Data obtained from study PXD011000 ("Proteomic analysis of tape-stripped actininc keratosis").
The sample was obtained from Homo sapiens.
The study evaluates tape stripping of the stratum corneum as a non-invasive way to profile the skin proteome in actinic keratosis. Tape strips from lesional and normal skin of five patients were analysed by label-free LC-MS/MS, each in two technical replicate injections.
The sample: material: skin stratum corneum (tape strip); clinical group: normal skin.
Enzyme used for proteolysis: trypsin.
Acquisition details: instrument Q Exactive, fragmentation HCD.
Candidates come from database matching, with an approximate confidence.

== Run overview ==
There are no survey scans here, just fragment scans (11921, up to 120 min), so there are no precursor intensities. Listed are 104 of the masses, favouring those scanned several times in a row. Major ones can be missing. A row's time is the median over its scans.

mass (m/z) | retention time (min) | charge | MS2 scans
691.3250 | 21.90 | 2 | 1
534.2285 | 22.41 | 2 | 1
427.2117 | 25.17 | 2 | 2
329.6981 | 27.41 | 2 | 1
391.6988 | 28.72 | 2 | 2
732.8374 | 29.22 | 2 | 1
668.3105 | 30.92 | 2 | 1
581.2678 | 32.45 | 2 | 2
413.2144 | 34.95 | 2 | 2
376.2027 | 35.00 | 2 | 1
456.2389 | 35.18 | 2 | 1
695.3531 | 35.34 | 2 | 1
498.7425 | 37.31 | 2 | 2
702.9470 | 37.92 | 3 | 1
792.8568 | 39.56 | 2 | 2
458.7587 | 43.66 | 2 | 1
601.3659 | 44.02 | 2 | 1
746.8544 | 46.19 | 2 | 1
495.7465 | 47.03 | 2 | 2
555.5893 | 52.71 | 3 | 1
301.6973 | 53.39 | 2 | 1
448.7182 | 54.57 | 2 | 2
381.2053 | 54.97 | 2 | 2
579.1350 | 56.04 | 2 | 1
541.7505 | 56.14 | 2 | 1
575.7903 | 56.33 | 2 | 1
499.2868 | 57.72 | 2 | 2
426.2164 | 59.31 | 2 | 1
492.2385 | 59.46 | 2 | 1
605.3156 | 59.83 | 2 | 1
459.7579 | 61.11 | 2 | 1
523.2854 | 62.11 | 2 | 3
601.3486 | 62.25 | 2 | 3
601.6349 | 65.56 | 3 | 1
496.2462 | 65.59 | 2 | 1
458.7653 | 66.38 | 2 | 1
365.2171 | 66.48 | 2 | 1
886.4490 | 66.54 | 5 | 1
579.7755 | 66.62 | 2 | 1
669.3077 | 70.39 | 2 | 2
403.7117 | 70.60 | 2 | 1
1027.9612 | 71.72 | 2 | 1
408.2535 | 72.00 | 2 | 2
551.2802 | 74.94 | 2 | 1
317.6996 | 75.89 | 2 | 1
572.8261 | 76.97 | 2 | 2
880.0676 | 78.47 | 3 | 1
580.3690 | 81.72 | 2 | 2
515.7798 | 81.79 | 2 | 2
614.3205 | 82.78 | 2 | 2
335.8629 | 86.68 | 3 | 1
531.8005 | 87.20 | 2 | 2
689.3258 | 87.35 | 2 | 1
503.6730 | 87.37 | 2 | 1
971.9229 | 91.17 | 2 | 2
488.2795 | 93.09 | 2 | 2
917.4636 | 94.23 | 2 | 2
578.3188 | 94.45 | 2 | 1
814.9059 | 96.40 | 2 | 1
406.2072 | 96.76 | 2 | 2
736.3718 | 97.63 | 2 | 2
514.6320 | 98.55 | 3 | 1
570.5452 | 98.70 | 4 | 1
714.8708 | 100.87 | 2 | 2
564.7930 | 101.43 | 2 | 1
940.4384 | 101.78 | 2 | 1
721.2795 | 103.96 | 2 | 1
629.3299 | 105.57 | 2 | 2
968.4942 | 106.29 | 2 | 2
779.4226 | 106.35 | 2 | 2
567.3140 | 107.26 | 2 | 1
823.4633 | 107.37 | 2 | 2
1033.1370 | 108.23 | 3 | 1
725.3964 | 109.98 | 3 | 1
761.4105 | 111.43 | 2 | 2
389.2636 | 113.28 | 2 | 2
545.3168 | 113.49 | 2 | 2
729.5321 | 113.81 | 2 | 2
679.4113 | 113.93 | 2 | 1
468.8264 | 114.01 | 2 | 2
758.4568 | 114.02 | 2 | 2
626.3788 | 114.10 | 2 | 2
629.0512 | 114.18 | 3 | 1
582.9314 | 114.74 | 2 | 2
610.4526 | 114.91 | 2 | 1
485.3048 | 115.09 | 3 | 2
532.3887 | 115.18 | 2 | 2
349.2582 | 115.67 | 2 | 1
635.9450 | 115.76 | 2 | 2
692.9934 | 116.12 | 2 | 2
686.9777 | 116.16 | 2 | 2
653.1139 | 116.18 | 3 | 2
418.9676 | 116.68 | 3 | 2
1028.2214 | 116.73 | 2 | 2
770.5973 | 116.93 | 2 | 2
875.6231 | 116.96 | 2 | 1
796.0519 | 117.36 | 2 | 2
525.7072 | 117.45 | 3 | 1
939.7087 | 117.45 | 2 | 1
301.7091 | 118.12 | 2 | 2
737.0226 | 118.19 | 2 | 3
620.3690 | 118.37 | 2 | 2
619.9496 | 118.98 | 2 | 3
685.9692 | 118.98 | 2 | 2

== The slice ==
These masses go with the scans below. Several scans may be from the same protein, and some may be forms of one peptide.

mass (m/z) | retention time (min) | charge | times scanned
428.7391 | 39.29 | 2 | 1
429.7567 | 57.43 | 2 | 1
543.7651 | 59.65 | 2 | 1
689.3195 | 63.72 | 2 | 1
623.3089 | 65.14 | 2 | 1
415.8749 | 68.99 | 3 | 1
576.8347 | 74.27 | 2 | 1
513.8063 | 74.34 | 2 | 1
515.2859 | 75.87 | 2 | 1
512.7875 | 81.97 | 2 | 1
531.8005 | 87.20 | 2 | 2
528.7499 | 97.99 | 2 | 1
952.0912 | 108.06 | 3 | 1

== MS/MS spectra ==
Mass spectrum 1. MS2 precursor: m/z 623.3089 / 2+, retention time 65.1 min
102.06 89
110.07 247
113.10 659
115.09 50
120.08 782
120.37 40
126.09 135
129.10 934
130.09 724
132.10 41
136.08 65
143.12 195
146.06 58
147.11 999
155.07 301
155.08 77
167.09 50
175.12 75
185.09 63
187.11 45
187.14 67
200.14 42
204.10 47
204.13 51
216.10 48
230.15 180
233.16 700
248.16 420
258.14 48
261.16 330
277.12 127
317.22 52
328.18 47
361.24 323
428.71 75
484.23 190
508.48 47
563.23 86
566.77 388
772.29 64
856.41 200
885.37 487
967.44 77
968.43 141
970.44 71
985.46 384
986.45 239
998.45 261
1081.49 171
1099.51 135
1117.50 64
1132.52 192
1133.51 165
Peptide matches:
  IFEEH[+57.0215]GDLTK [weak]
  IFEE[+57.0215]HGDLTK [very weak]
  IFEEHGD[+57.0215]LTK [very weak]
Localization is not certain.
Matched peaks, assuming the first: 147.11: y1 +K, 248.16: y2 +T, 361.24: y3 +L, 856.41: y7, 428.71: y7^2, 985.46: y8 +E, 1132.52: y9 +F, 566.77: y9^2, 261.16: b2 +IF, 885.37: b7, 998.45: b8 +L, 1099.51: b9 +T, 129.10: y1-H2O, 130.09: y1-NH3, 230.15: y2-H2O, 258.14: y5-H2O^2, 967.44: y8-H2O, 968.43: y8-NH3, 484.23: y8-H2O^2, 1081.49: b9-H2O, 233.16: a2, 277.12: int FE, 102.06: Imm-E, 110.07: Imm-H, 120.08: Imm-F

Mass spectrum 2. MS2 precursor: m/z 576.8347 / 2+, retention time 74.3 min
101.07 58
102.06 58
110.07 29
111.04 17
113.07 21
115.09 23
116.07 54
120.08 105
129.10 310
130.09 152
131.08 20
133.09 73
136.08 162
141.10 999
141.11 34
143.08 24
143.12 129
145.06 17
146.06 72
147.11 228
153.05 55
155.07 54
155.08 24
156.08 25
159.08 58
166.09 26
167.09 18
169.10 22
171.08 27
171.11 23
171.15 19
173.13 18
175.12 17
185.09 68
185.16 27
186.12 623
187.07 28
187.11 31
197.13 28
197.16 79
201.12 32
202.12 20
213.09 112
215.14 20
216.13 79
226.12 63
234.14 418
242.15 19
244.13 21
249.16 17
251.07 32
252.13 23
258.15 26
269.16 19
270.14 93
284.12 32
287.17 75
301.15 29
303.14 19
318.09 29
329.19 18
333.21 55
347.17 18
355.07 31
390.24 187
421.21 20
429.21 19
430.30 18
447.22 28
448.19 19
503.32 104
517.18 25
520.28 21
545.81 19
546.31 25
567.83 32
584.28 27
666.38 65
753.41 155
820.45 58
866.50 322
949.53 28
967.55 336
Peptide matches:
  [+57.0215]-KTLSYIGVSK [strong]
Matched peaks: 147.11: y1 +K, 234.14: y2 +S, 333.21: y3 +V, 390.24: y4 +G, 503.32: y5 +I, 666.38: y6 +Y, 753.41: y7 +S, 866.50: y8 +L, 967.55: y9 +T, 186.12: b1 +[+57.0215]-K, 287.17: b2 +T, 820.45: b7, 129.10: y1-H2O, 130.09: y1-NH3, 216.13: y2-H2O, 949.53: y9-H2O, 269.16: b2-H2O, 270.14: b2-NH3, 567.83: precursor-H2O^2, 143.12: int IG-CO, 169.10: int VS-H2O, 171.11: int IG, 173.13: int LS-CO, 187.11: int VS, 197.13: int TL-H2O, 201.12: int LS, 215.14: int TL, 226.12: int GVS-H2O, 244.13: int GVS, 421.21: int SYIG, 136.08: Imm-Y

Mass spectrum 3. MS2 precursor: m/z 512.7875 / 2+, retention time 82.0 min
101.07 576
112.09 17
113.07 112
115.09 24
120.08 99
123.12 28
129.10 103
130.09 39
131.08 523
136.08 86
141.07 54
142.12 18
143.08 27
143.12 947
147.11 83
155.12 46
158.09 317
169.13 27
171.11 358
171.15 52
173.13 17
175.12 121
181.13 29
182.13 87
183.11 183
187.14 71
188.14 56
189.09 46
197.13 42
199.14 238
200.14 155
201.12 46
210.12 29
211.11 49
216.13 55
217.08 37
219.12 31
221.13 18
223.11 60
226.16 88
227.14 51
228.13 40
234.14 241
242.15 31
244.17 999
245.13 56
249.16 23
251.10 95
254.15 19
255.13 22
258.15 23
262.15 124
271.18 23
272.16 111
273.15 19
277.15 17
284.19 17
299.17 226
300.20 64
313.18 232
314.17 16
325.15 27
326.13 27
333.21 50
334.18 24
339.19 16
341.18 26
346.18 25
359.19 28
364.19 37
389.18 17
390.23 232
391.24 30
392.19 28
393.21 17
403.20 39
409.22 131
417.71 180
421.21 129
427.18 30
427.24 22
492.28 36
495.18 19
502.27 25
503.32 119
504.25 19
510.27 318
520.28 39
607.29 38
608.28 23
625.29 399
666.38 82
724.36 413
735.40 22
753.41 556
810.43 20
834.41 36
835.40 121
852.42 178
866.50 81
Against scan 2, this peptide measures about 128.09 Da lighter. The peaks in common include scan 2's y1, y2, y3, y4, y5, y6, y7 and y8.
Peptide matches:
  [+57.0215]-TLSYIGVSK [strong]
Matched peaks: 147.11: y1 +K, 234.14: y2 +S, 333.21: y3 +V, 390.23: y4 +G, 503.32: y5 +I, 666.38: y6 +Y, 753.41: y7 +S, 866.50: y8 +L, 272.16: b2 +[+57.0215]-TL, 359.19: b3 +S, 129.10: y1-H2O, 130.09: y1-NH3, 216.13: y2-H2O, 735.40: y7-H2O, 254.15: b2-H2O, 341.18: b3-H2O, 504.25: b4-H2O, 131.08: a1, 244.17: a2, 334.18: int YIG, 346.18: int LSY-H2O, 364.19: int LSY, 421.21: int SYIG, 136.08: Imm-Y

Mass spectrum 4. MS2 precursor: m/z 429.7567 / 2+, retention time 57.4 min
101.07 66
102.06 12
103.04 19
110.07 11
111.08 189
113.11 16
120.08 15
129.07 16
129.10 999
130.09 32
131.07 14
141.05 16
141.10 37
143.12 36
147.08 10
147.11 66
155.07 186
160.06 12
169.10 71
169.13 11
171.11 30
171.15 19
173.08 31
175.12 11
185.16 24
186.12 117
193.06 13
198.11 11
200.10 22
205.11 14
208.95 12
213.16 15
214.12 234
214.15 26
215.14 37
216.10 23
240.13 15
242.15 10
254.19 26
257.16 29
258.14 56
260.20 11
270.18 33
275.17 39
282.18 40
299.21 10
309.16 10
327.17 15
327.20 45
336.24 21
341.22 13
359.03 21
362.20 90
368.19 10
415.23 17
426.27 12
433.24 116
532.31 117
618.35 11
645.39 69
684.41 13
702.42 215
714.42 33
Peptide matches:
  [+57.0215]-VGLVASQK [strong]
Matched peaks: 147.11: y1 +K, 275.17: y2 +Q, 362.20: y3 +S, 433.24: y4 +A, 532.31: y5 +V, 645.39: y6 +L, 702.42: y7 +G, 214.12: b2 +[+57.0215]-VG, 327.20: b3 +L, 426.27: b4 +V, 130.09: y1-NH3, 257.16: y2-H2O, 258.14: y2-NH3, 415.23: y4-H2O, 684.41: y7-H2O, 129.10: a1, 186.12: a2, 299.21: a3, 143.12: int GL-CO, 171.11: int GL, 185.16: int LV-CO, 213.16: int LV, 216.10: int SQ, 270.18: int GLV, 341.22: int GLVA, 101.07: Imm-Q

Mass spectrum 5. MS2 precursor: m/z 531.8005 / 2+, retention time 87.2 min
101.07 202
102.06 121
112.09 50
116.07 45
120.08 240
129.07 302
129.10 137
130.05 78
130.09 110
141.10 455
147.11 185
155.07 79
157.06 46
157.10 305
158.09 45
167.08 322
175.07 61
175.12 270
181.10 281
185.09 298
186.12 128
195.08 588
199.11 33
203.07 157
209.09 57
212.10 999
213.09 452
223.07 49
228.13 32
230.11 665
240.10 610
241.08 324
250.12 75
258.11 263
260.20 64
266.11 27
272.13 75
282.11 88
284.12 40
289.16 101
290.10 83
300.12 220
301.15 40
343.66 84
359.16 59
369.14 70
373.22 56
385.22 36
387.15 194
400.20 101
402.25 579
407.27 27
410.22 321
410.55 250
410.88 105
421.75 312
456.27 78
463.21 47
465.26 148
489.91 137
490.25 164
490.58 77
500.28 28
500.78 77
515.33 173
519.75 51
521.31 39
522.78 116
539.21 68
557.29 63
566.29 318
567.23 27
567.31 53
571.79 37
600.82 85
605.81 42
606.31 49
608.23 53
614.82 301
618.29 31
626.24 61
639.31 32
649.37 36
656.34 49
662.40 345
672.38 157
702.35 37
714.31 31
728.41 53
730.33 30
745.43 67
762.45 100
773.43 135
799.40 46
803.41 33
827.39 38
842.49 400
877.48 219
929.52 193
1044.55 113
Peptide matches:
  [+57.0215]-KDLQNFLK [very weak]
  K[+57.0215]DLQNFLK [very weak]
Localization is not certain.
Matched peaks, assuming the first: 147.11: y1 +K, 260.20: y2 +L, 407.27: y3 +F, 521.31: y4 +N, 649.37: y5 +Q, 762.45: y6 +L, 877.48: y7 +D, 186.12: b1 +[+57.0215]-K, 301.15: b2 +D, 656.34: b5 +LQN, 803.41: b6 +F, 129.10: y1-H2O, 130.09: y1-NH3, 284.12: b2-NH3, 639.31: b5-NH3, 101.07: Imm-Q, 120.08: Imm-F

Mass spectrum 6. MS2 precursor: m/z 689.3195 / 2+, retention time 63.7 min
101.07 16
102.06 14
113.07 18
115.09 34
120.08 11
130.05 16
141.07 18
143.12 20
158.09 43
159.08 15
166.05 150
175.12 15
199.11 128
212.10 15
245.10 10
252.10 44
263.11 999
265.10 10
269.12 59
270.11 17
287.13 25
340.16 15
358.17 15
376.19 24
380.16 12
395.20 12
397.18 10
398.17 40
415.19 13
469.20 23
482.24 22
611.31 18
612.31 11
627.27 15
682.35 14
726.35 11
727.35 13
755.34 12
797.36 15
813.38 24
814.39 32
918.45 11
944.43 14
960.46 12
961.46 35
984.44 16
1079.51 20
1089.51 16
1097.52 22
Peptide matches:
  GTEGAAGTGAQTLPM[+15.9949] [strong]
Matched peaks: 166.05: y1 +M[+15.9949], 263.11: y2 +P, 376.19: y3 +L, 159.08: b2 +GT, 199.11: y2-CH4SO, 245.10: y2-H2O, 944.43: y10-H2O, 141.07: b2-H2O, 270.11: b3-H2O, 398.17: b5-H2O, 469.20: b6-H2O, 627.27: b8-H2O, 755.34: b10-H2O, 984.44: b12-H2O, 1097.52: b13-H2O, 287.13: int AGTG, 358.17: int TGAQ, 101.07: Imm-Q, 102.06: Imm-E

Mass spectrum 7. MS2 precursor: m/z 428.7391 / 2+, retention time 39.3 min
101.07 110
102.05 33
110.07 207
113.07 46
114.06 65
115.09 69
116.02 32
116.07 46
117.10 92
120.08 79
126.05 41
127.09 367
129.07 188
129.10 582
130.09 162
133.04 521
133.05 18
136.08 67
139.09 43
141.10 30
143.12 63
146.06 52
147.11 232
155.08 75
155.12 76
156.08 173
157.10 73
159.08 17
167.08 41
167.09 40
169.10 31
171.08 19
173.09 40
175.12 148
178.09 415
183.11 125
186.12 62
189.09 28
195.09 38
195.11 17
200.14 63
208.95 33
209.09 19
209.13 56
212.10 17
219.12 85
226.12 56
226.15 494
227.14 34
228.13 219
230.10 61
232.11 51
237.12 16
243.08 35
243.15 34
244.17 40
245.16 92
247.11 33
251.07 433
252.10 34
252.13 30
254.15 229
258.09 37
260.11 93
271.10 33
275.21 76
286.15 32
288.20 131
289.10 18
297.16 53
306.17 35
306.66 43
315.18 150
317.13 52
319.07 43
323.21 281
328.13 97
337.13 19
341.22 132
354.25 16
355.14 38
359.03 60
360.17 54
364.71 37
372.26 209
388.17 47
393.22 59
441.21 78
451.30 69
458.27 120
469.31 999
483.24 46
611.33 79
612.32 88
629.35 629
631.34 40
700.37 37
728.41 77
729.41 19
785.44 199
Peptide matches:
  AGVC[+57.0215]PPKK [very strong]
Matched peaks: 147.11: y1 +K, 275.21: y2 +K, 372.26: y3 +P, 469.31: y4 +P, 629.35: y5 +C[+57.0215], 315.18: y5^2, 728.41: y6 +V, 364.71: y6^2, 785.44: y7 +G, 393.22: y7^2, 129.07: b2 +AG, 228.13: b3 +V, 388.17: b4 +C[+57.0215], 129.10: y1-H2O, 130.09: y1-NH3, 354.25: y3-H2O, 451.30: y4-H2O, 612.32: y5-NH3, 306.66: y5-NH3^2, 101.07: a2, 200.14: a3, 360.17: a4, 317.13: int GVC[+57.0215], 323.21: int PPK, 355.14: int C[+57.0215]PP, 483.24: int C[+57.0215]PPK, 133.04: Imm-C(cam)

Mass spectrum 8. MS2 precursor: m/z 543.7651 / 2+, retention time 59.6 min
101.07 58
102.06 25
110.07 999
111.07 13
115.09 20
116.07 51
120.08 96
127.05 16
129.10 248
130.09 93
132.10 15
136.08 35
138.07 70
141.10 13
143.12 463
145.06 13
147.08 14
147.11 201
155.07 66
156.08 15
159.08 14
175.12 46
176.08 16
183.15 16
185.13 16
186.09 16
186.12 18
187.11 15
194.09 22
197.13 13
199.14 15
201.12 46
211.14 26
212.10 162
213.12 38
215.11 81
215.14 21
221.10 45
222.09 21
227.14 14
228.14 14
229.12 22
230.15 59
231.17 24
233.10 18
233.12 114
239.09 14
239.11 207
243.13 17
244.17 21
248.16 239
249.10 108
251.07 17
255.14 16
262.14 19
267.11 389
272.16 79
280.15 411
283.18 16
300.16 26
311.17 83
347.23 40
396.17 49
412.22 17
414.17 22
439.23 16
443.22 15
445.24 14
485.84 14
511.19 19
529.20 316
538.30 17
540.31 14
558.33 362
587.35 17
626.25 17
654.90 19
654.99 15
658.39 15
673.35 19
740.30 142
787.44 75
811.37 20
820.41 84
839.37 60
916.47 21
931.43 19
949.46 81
Peptide matches:
  HEFDPNVTK [very strong]
Matched peaks: 147.11: y1 +K, 248.16: y2 +T, 347.23: y3 +V, 558.33: y5 +PN, 673.35: y6 +D, 820.41: y7 +F, 949.46: y8 +E, 267.11: b2 +HE, 414.17: b3 +F, 529.20: b4 +D, 740.30: b6 +PN, 839.37: b7 +V, 129.10: y1-H2O, 130.09: y1-NH3, 230.15: y2-H2O, 540.31: y5-H2O, 249.10: b2-H2O, 396.17: b3-H2O, 511.19: b4-H2O, 239.11: a2, 811.37: a7, 201.12: int VT, 212.10: int PN, 311.17: int PNV, 412.22: int PNVT, 102.06: Imm-E, 110.07: Imm-H, 120.08: Imm-F

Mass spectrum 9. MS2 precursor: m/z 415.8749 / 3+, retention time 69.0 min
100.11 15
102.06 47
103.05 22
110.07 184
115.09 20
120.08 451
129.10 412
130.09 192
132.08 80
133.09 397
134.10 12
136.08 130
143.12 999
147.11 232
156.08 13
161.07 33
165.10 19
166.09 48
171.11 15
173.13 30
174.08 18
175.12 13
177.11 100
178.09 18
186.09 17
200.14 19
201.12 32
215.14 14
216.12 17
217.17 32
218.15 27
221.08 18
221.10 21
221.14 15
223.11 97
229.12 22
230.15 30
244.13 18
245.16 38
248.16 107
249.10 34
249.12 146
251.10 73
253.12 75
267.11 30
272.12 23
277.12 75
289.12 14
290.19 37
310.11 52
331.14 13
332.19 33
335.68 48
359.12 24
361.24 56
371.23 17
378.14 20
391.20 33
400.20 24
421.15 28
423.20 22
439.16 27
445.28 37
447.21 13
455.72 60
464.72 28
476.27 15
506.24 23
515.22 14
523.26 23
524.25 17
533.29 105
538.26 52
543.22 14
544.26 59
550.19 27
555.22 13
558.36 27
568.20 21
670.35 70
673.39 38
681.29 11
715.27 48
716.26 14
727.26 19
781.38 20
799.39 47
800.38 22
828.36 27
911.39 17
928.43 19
Peptide matches:
  [+57.0215]-IFEEHGDLTK [strong]
Matched peaks: 147.11: y1 +K, 248.16: y2 +T, 361.24: y3 +L, 476.27: y4 +D, 533.29: y5 +G, 670.35: y6 +H, 335.68: y6^2, 799.39: y7 +E, 400.20: y7^2, 928.43: y8 +E, 464.72: y8^2, 538.26: y9^2 +F, 171.11: b1 +[+57.0215]-I, 129.10: y1-H2O, 130.09: y1-NH3, 230.15: y2-H2O, 781.38: y7-H2O, 391.20: y7-H2O^2, 455.72: y8-H2O^2, 143.12: a1, 290.19: a2, 201.12: int DL-CO, 215.14: int LT, 229.12: int DL, 249.10: int EH-H2O, 249.12: int FE-CO, 267.11: int EH, 277.12: int FE, 310.11: int HGD, 423.20: int HGDL, 439.16: int EHGD, 543.22: int FEEH, 102.06: Imm-E, 110.07: Imm-H, 120.08: Imm-F

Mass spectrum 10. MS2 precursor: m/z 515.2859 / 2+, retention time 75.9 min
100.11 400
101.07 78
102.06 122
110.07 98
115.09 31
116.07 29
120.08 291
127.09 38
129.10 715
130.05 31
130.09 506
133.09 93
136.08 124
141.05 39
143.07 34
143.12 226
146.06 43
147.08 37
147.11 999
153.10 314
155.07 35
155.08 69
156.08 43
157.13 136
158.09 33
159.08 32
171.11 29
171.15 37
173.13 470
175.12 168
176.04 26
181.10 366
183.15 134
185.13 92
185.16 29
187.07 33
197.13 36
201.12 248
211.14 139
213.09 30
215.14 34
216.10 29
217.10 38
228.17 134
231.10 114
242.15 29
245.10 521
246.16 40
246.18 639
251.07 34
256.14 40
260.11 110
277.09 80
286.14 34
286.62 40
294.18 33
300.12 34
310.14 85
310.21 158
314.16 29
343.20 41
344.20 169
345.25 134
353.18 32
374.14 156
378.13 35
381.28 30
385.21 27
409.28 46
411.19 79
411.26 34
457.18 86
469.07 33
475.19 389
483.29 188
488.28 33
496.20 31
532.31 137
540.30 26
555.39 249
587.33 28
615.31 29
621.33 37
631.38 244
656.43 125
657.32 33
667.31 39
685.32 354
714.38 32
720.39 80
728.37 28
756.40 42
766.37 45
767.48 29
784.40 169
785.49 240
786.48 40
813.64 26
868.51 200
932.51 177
Peptide matches:
  PM[+15.9949]ETPLVVK [very strong]
Matched peaks: 147.11: y1 +K, 246.18: y2 +V, 345.25: y3 +V, 555.39: y5 +PL, 656.43: y6 +T, 932.51: y8 +M[+15.9949]E, 245.10: b2 +PM[+15.9949], 374.14: b3 +E, 475.19: b4 +T, 685.32: b6 +PL, 784.40: b7 +V, 129.10: y1-H2O, 130.09: y1-NH3, 228.17: y2-H2O, 868.51: y8-CH4SO, 181.10: b2-CH4SO, 310.14: b3-CH4SO, 411.19: b4-CH4SO, 457.18: b4-H2O, 667.31: b6-H2O, 720.39: b7-CH4SO, 766.37: b7-H2O, 217.10: a2, 657.32: a6, 756.40: a7, 483.29: precursor-CH4SO^2, 310.21: int PLV, 378.13: int M[+15.9949]ET, 409.28: int PLVV, 411.26: int TPLV, 102.06: Imm-E

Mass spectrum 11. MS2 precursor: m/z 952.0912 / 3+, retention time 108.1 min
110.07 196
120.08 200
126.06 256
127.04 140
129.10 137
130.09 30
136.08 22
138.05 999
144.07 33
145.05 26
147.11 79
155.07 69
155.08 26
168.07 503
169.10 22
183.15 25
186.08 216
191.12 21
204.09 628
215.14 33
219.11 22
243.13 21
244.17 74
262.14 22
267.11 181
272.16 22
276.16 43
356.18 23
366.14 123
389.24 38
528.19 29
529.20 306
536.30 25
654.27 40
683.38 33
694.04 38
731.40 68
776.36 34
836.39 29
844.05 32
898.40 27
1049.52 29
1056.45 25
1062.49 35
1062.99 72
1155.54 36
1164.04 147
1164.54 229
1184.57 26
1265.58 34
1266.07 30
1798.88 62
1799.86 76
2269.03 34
Peptide matches:
  HEFDPN[+730.2644]VTKEEDFFLEK [strong]
Matched peaks: 147.11: y1 +K, 276.16: y2 +E, 389.24: y3 +L, 536.30: y4 +F, 683.38: y5 +F, 267.11: b2 +HE, 529.20: b4 +FD, 129.10: y1-H2O, 130.09: y1-NH3, 138.05: HexNAc fragment oxonium, 144.07: HexNAc fragment oxonium, 168.07: HexNAc-2H2O oxonium, 186.08: HexNAc-H2O oxonium, 204.09: HexNAc oxonium, 366.14: HexHexNAc oxonium, 528.19: Hex2HexNAc oxonium, 776.36: Y1^3, 844.05: Y2^3, 1164.04: Y1^2, 1265.58: Y2^2, 215.14: int LE-CO, 243.13: int LE, 110.07: Imm-H, 120.08: Imm-F, 1164.54: Y1^2 13C

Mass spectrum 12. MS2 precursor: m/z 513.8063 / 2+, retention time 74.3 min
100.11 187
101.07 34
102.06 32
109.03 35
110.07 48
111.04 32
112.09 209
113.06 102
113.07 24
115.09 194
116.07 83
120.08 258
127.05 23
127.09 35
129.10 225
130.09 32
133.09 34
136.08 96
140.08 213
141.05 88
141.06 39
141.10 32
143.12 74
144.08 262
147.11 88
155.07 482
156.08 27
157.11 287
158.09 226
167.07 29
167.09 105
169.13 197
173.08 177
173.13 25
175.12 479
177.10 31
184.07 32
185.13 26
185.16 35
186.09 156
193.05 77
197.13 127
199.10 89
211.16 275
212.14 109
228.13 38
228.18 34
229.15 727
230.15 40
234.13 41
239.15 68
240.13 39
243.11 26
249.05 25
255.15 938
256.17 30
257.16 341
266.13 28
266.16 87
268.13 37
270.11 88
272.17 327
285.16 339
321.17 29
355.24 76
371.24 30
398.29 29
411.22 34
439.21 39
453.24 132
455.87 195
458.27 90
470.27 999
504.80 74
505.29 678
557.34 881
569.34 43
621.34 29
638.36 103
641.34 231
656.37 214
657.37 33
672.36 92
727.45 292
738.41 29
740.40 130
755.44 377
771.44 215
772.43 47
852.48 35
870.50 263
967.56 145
Peptide matches:
  RVVDVSVPR [very strong]
Matched peaks: 175.12: y1 +R, 272.17: y2 +P, 371.24: y3 +V, 458.27: y4 +S, 557.34: y5 +V, 672.36: y6 +D, 771.44: y7 +V, 870.50: y8 +V, 256.17: b2 +RV, 355.24: b3 +V, 470.27: b4 +D, 569.34: b5 +V, 656.37: b6 +S, 755.44: b7 +V, 852.48: b8 +P, 157.11: y1-H2O, 158.09: y1-NH3, 255.15: y2-NH3, 239.15: b2-NH3, 453.24: b4-NH3, 638.36: b6-H2O, 738.41: b7-NH3, 228.18: a2, 727.45: a7, 504.80: precursor-H2O^2, 505.29: precursor-NH3^2, 169.13: int VP-CO, 197.13: int VP, 112.09: Imm-R-NH3

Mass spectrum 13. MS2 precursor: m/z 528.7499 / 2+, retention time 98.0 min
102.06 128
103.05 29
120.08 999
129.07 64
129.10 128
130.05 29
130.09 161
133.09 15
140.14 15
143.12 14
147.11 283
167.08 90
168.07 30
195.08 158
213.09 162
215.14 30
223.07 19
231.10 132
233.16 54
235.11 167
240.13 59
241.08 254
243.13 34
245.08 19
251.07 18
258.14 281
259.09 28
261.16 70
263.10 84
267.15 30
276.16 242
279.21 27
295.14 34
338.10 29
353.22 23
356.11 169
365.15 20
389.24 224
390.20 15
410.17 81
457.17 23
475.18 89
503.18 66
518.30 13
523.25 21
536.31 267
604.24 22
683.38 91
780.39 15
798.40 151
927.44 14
Peptide matches:
  EEDFFLEK [very strong]
Matched peaks: 147.11: y1 +K, 276.16: y2 +E, 389.24: y3 +L, 536.31: y4 +F, 683.38: y5 +F, 798.40: y6 +D, 927.44: y7 +E, 259.09: b2 +EE, 129.10: y1-H2O, 130.09: y1-NH3, 258.14: y2-H2O, 518.30: y4-H2O, 780.39: y6-H2O, 241.08: b2-H2O, 356.11: b3-H2O, 503.18: b4-H2O, 102.06: a1, 231.10: a2, 215.14: int LE-CO, 233.16: int FL-CO, 235.11: int DF-CO, 243.13: int LE, 245.08: int ED, 261.16: int FL, 263.10: int DF, 267.15: int FF-CO, 295.14: int FF, 390.20: int FLE, 410.17: int DFF, 523.25: int DFFL, 120.08: Imm-F

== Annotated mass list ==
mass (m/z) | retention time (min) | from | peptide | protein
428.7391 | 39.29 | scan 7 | AGVC[+57.0215]PPKK | SLPI
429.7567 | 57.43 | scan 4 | [+57.0215]-VGLVASQK | GBA1
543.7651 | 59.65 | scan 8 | HEFDPNVTK | SERPINA12
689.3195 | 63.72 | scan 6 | GTEGAAGTGAQTLPM[+15.9949] | SERPINA12
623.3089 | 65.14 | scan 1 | IFEEH[+57.0215]GDLTK (uncertain) | SERPINA12, if the peptide is right
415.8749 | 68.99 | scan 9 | [+57.0215]-IFEEHGDLTK | SERPINA12
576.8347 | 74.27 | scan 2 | [+57.0215]-KTLSYIGVSK | SERPINA12
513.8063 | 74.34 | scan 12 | RVVDVSVPR | SERPINA12
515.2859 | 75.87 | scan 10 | PM[+15.9949]ETPLVVK | SERPINA12
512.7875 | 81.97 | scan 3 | [+57.0215]-TLSYIGVSK | SERPINA12
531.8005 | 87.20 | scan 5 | [+57.0215]-KDLQNFLK (only a guess) | S100A9, if the peptide is right
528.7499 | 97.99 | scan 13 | EEDFFLEK | SERPINA12
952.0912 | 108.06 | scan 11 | HEFDPN[+730.2644]VTKEEDFFLEK | SERPINA12

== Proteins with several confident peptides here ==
- Scans 2, 3, 6, 8, 9, 10, 11, 12 and 13: 9 peptides of Serpin A12 (SERPINA12, Q8IW75). These scans cover residues 216-232, 302-310, 321-340 and 364-385 of its 414 residues. Scan 1 may belong here too.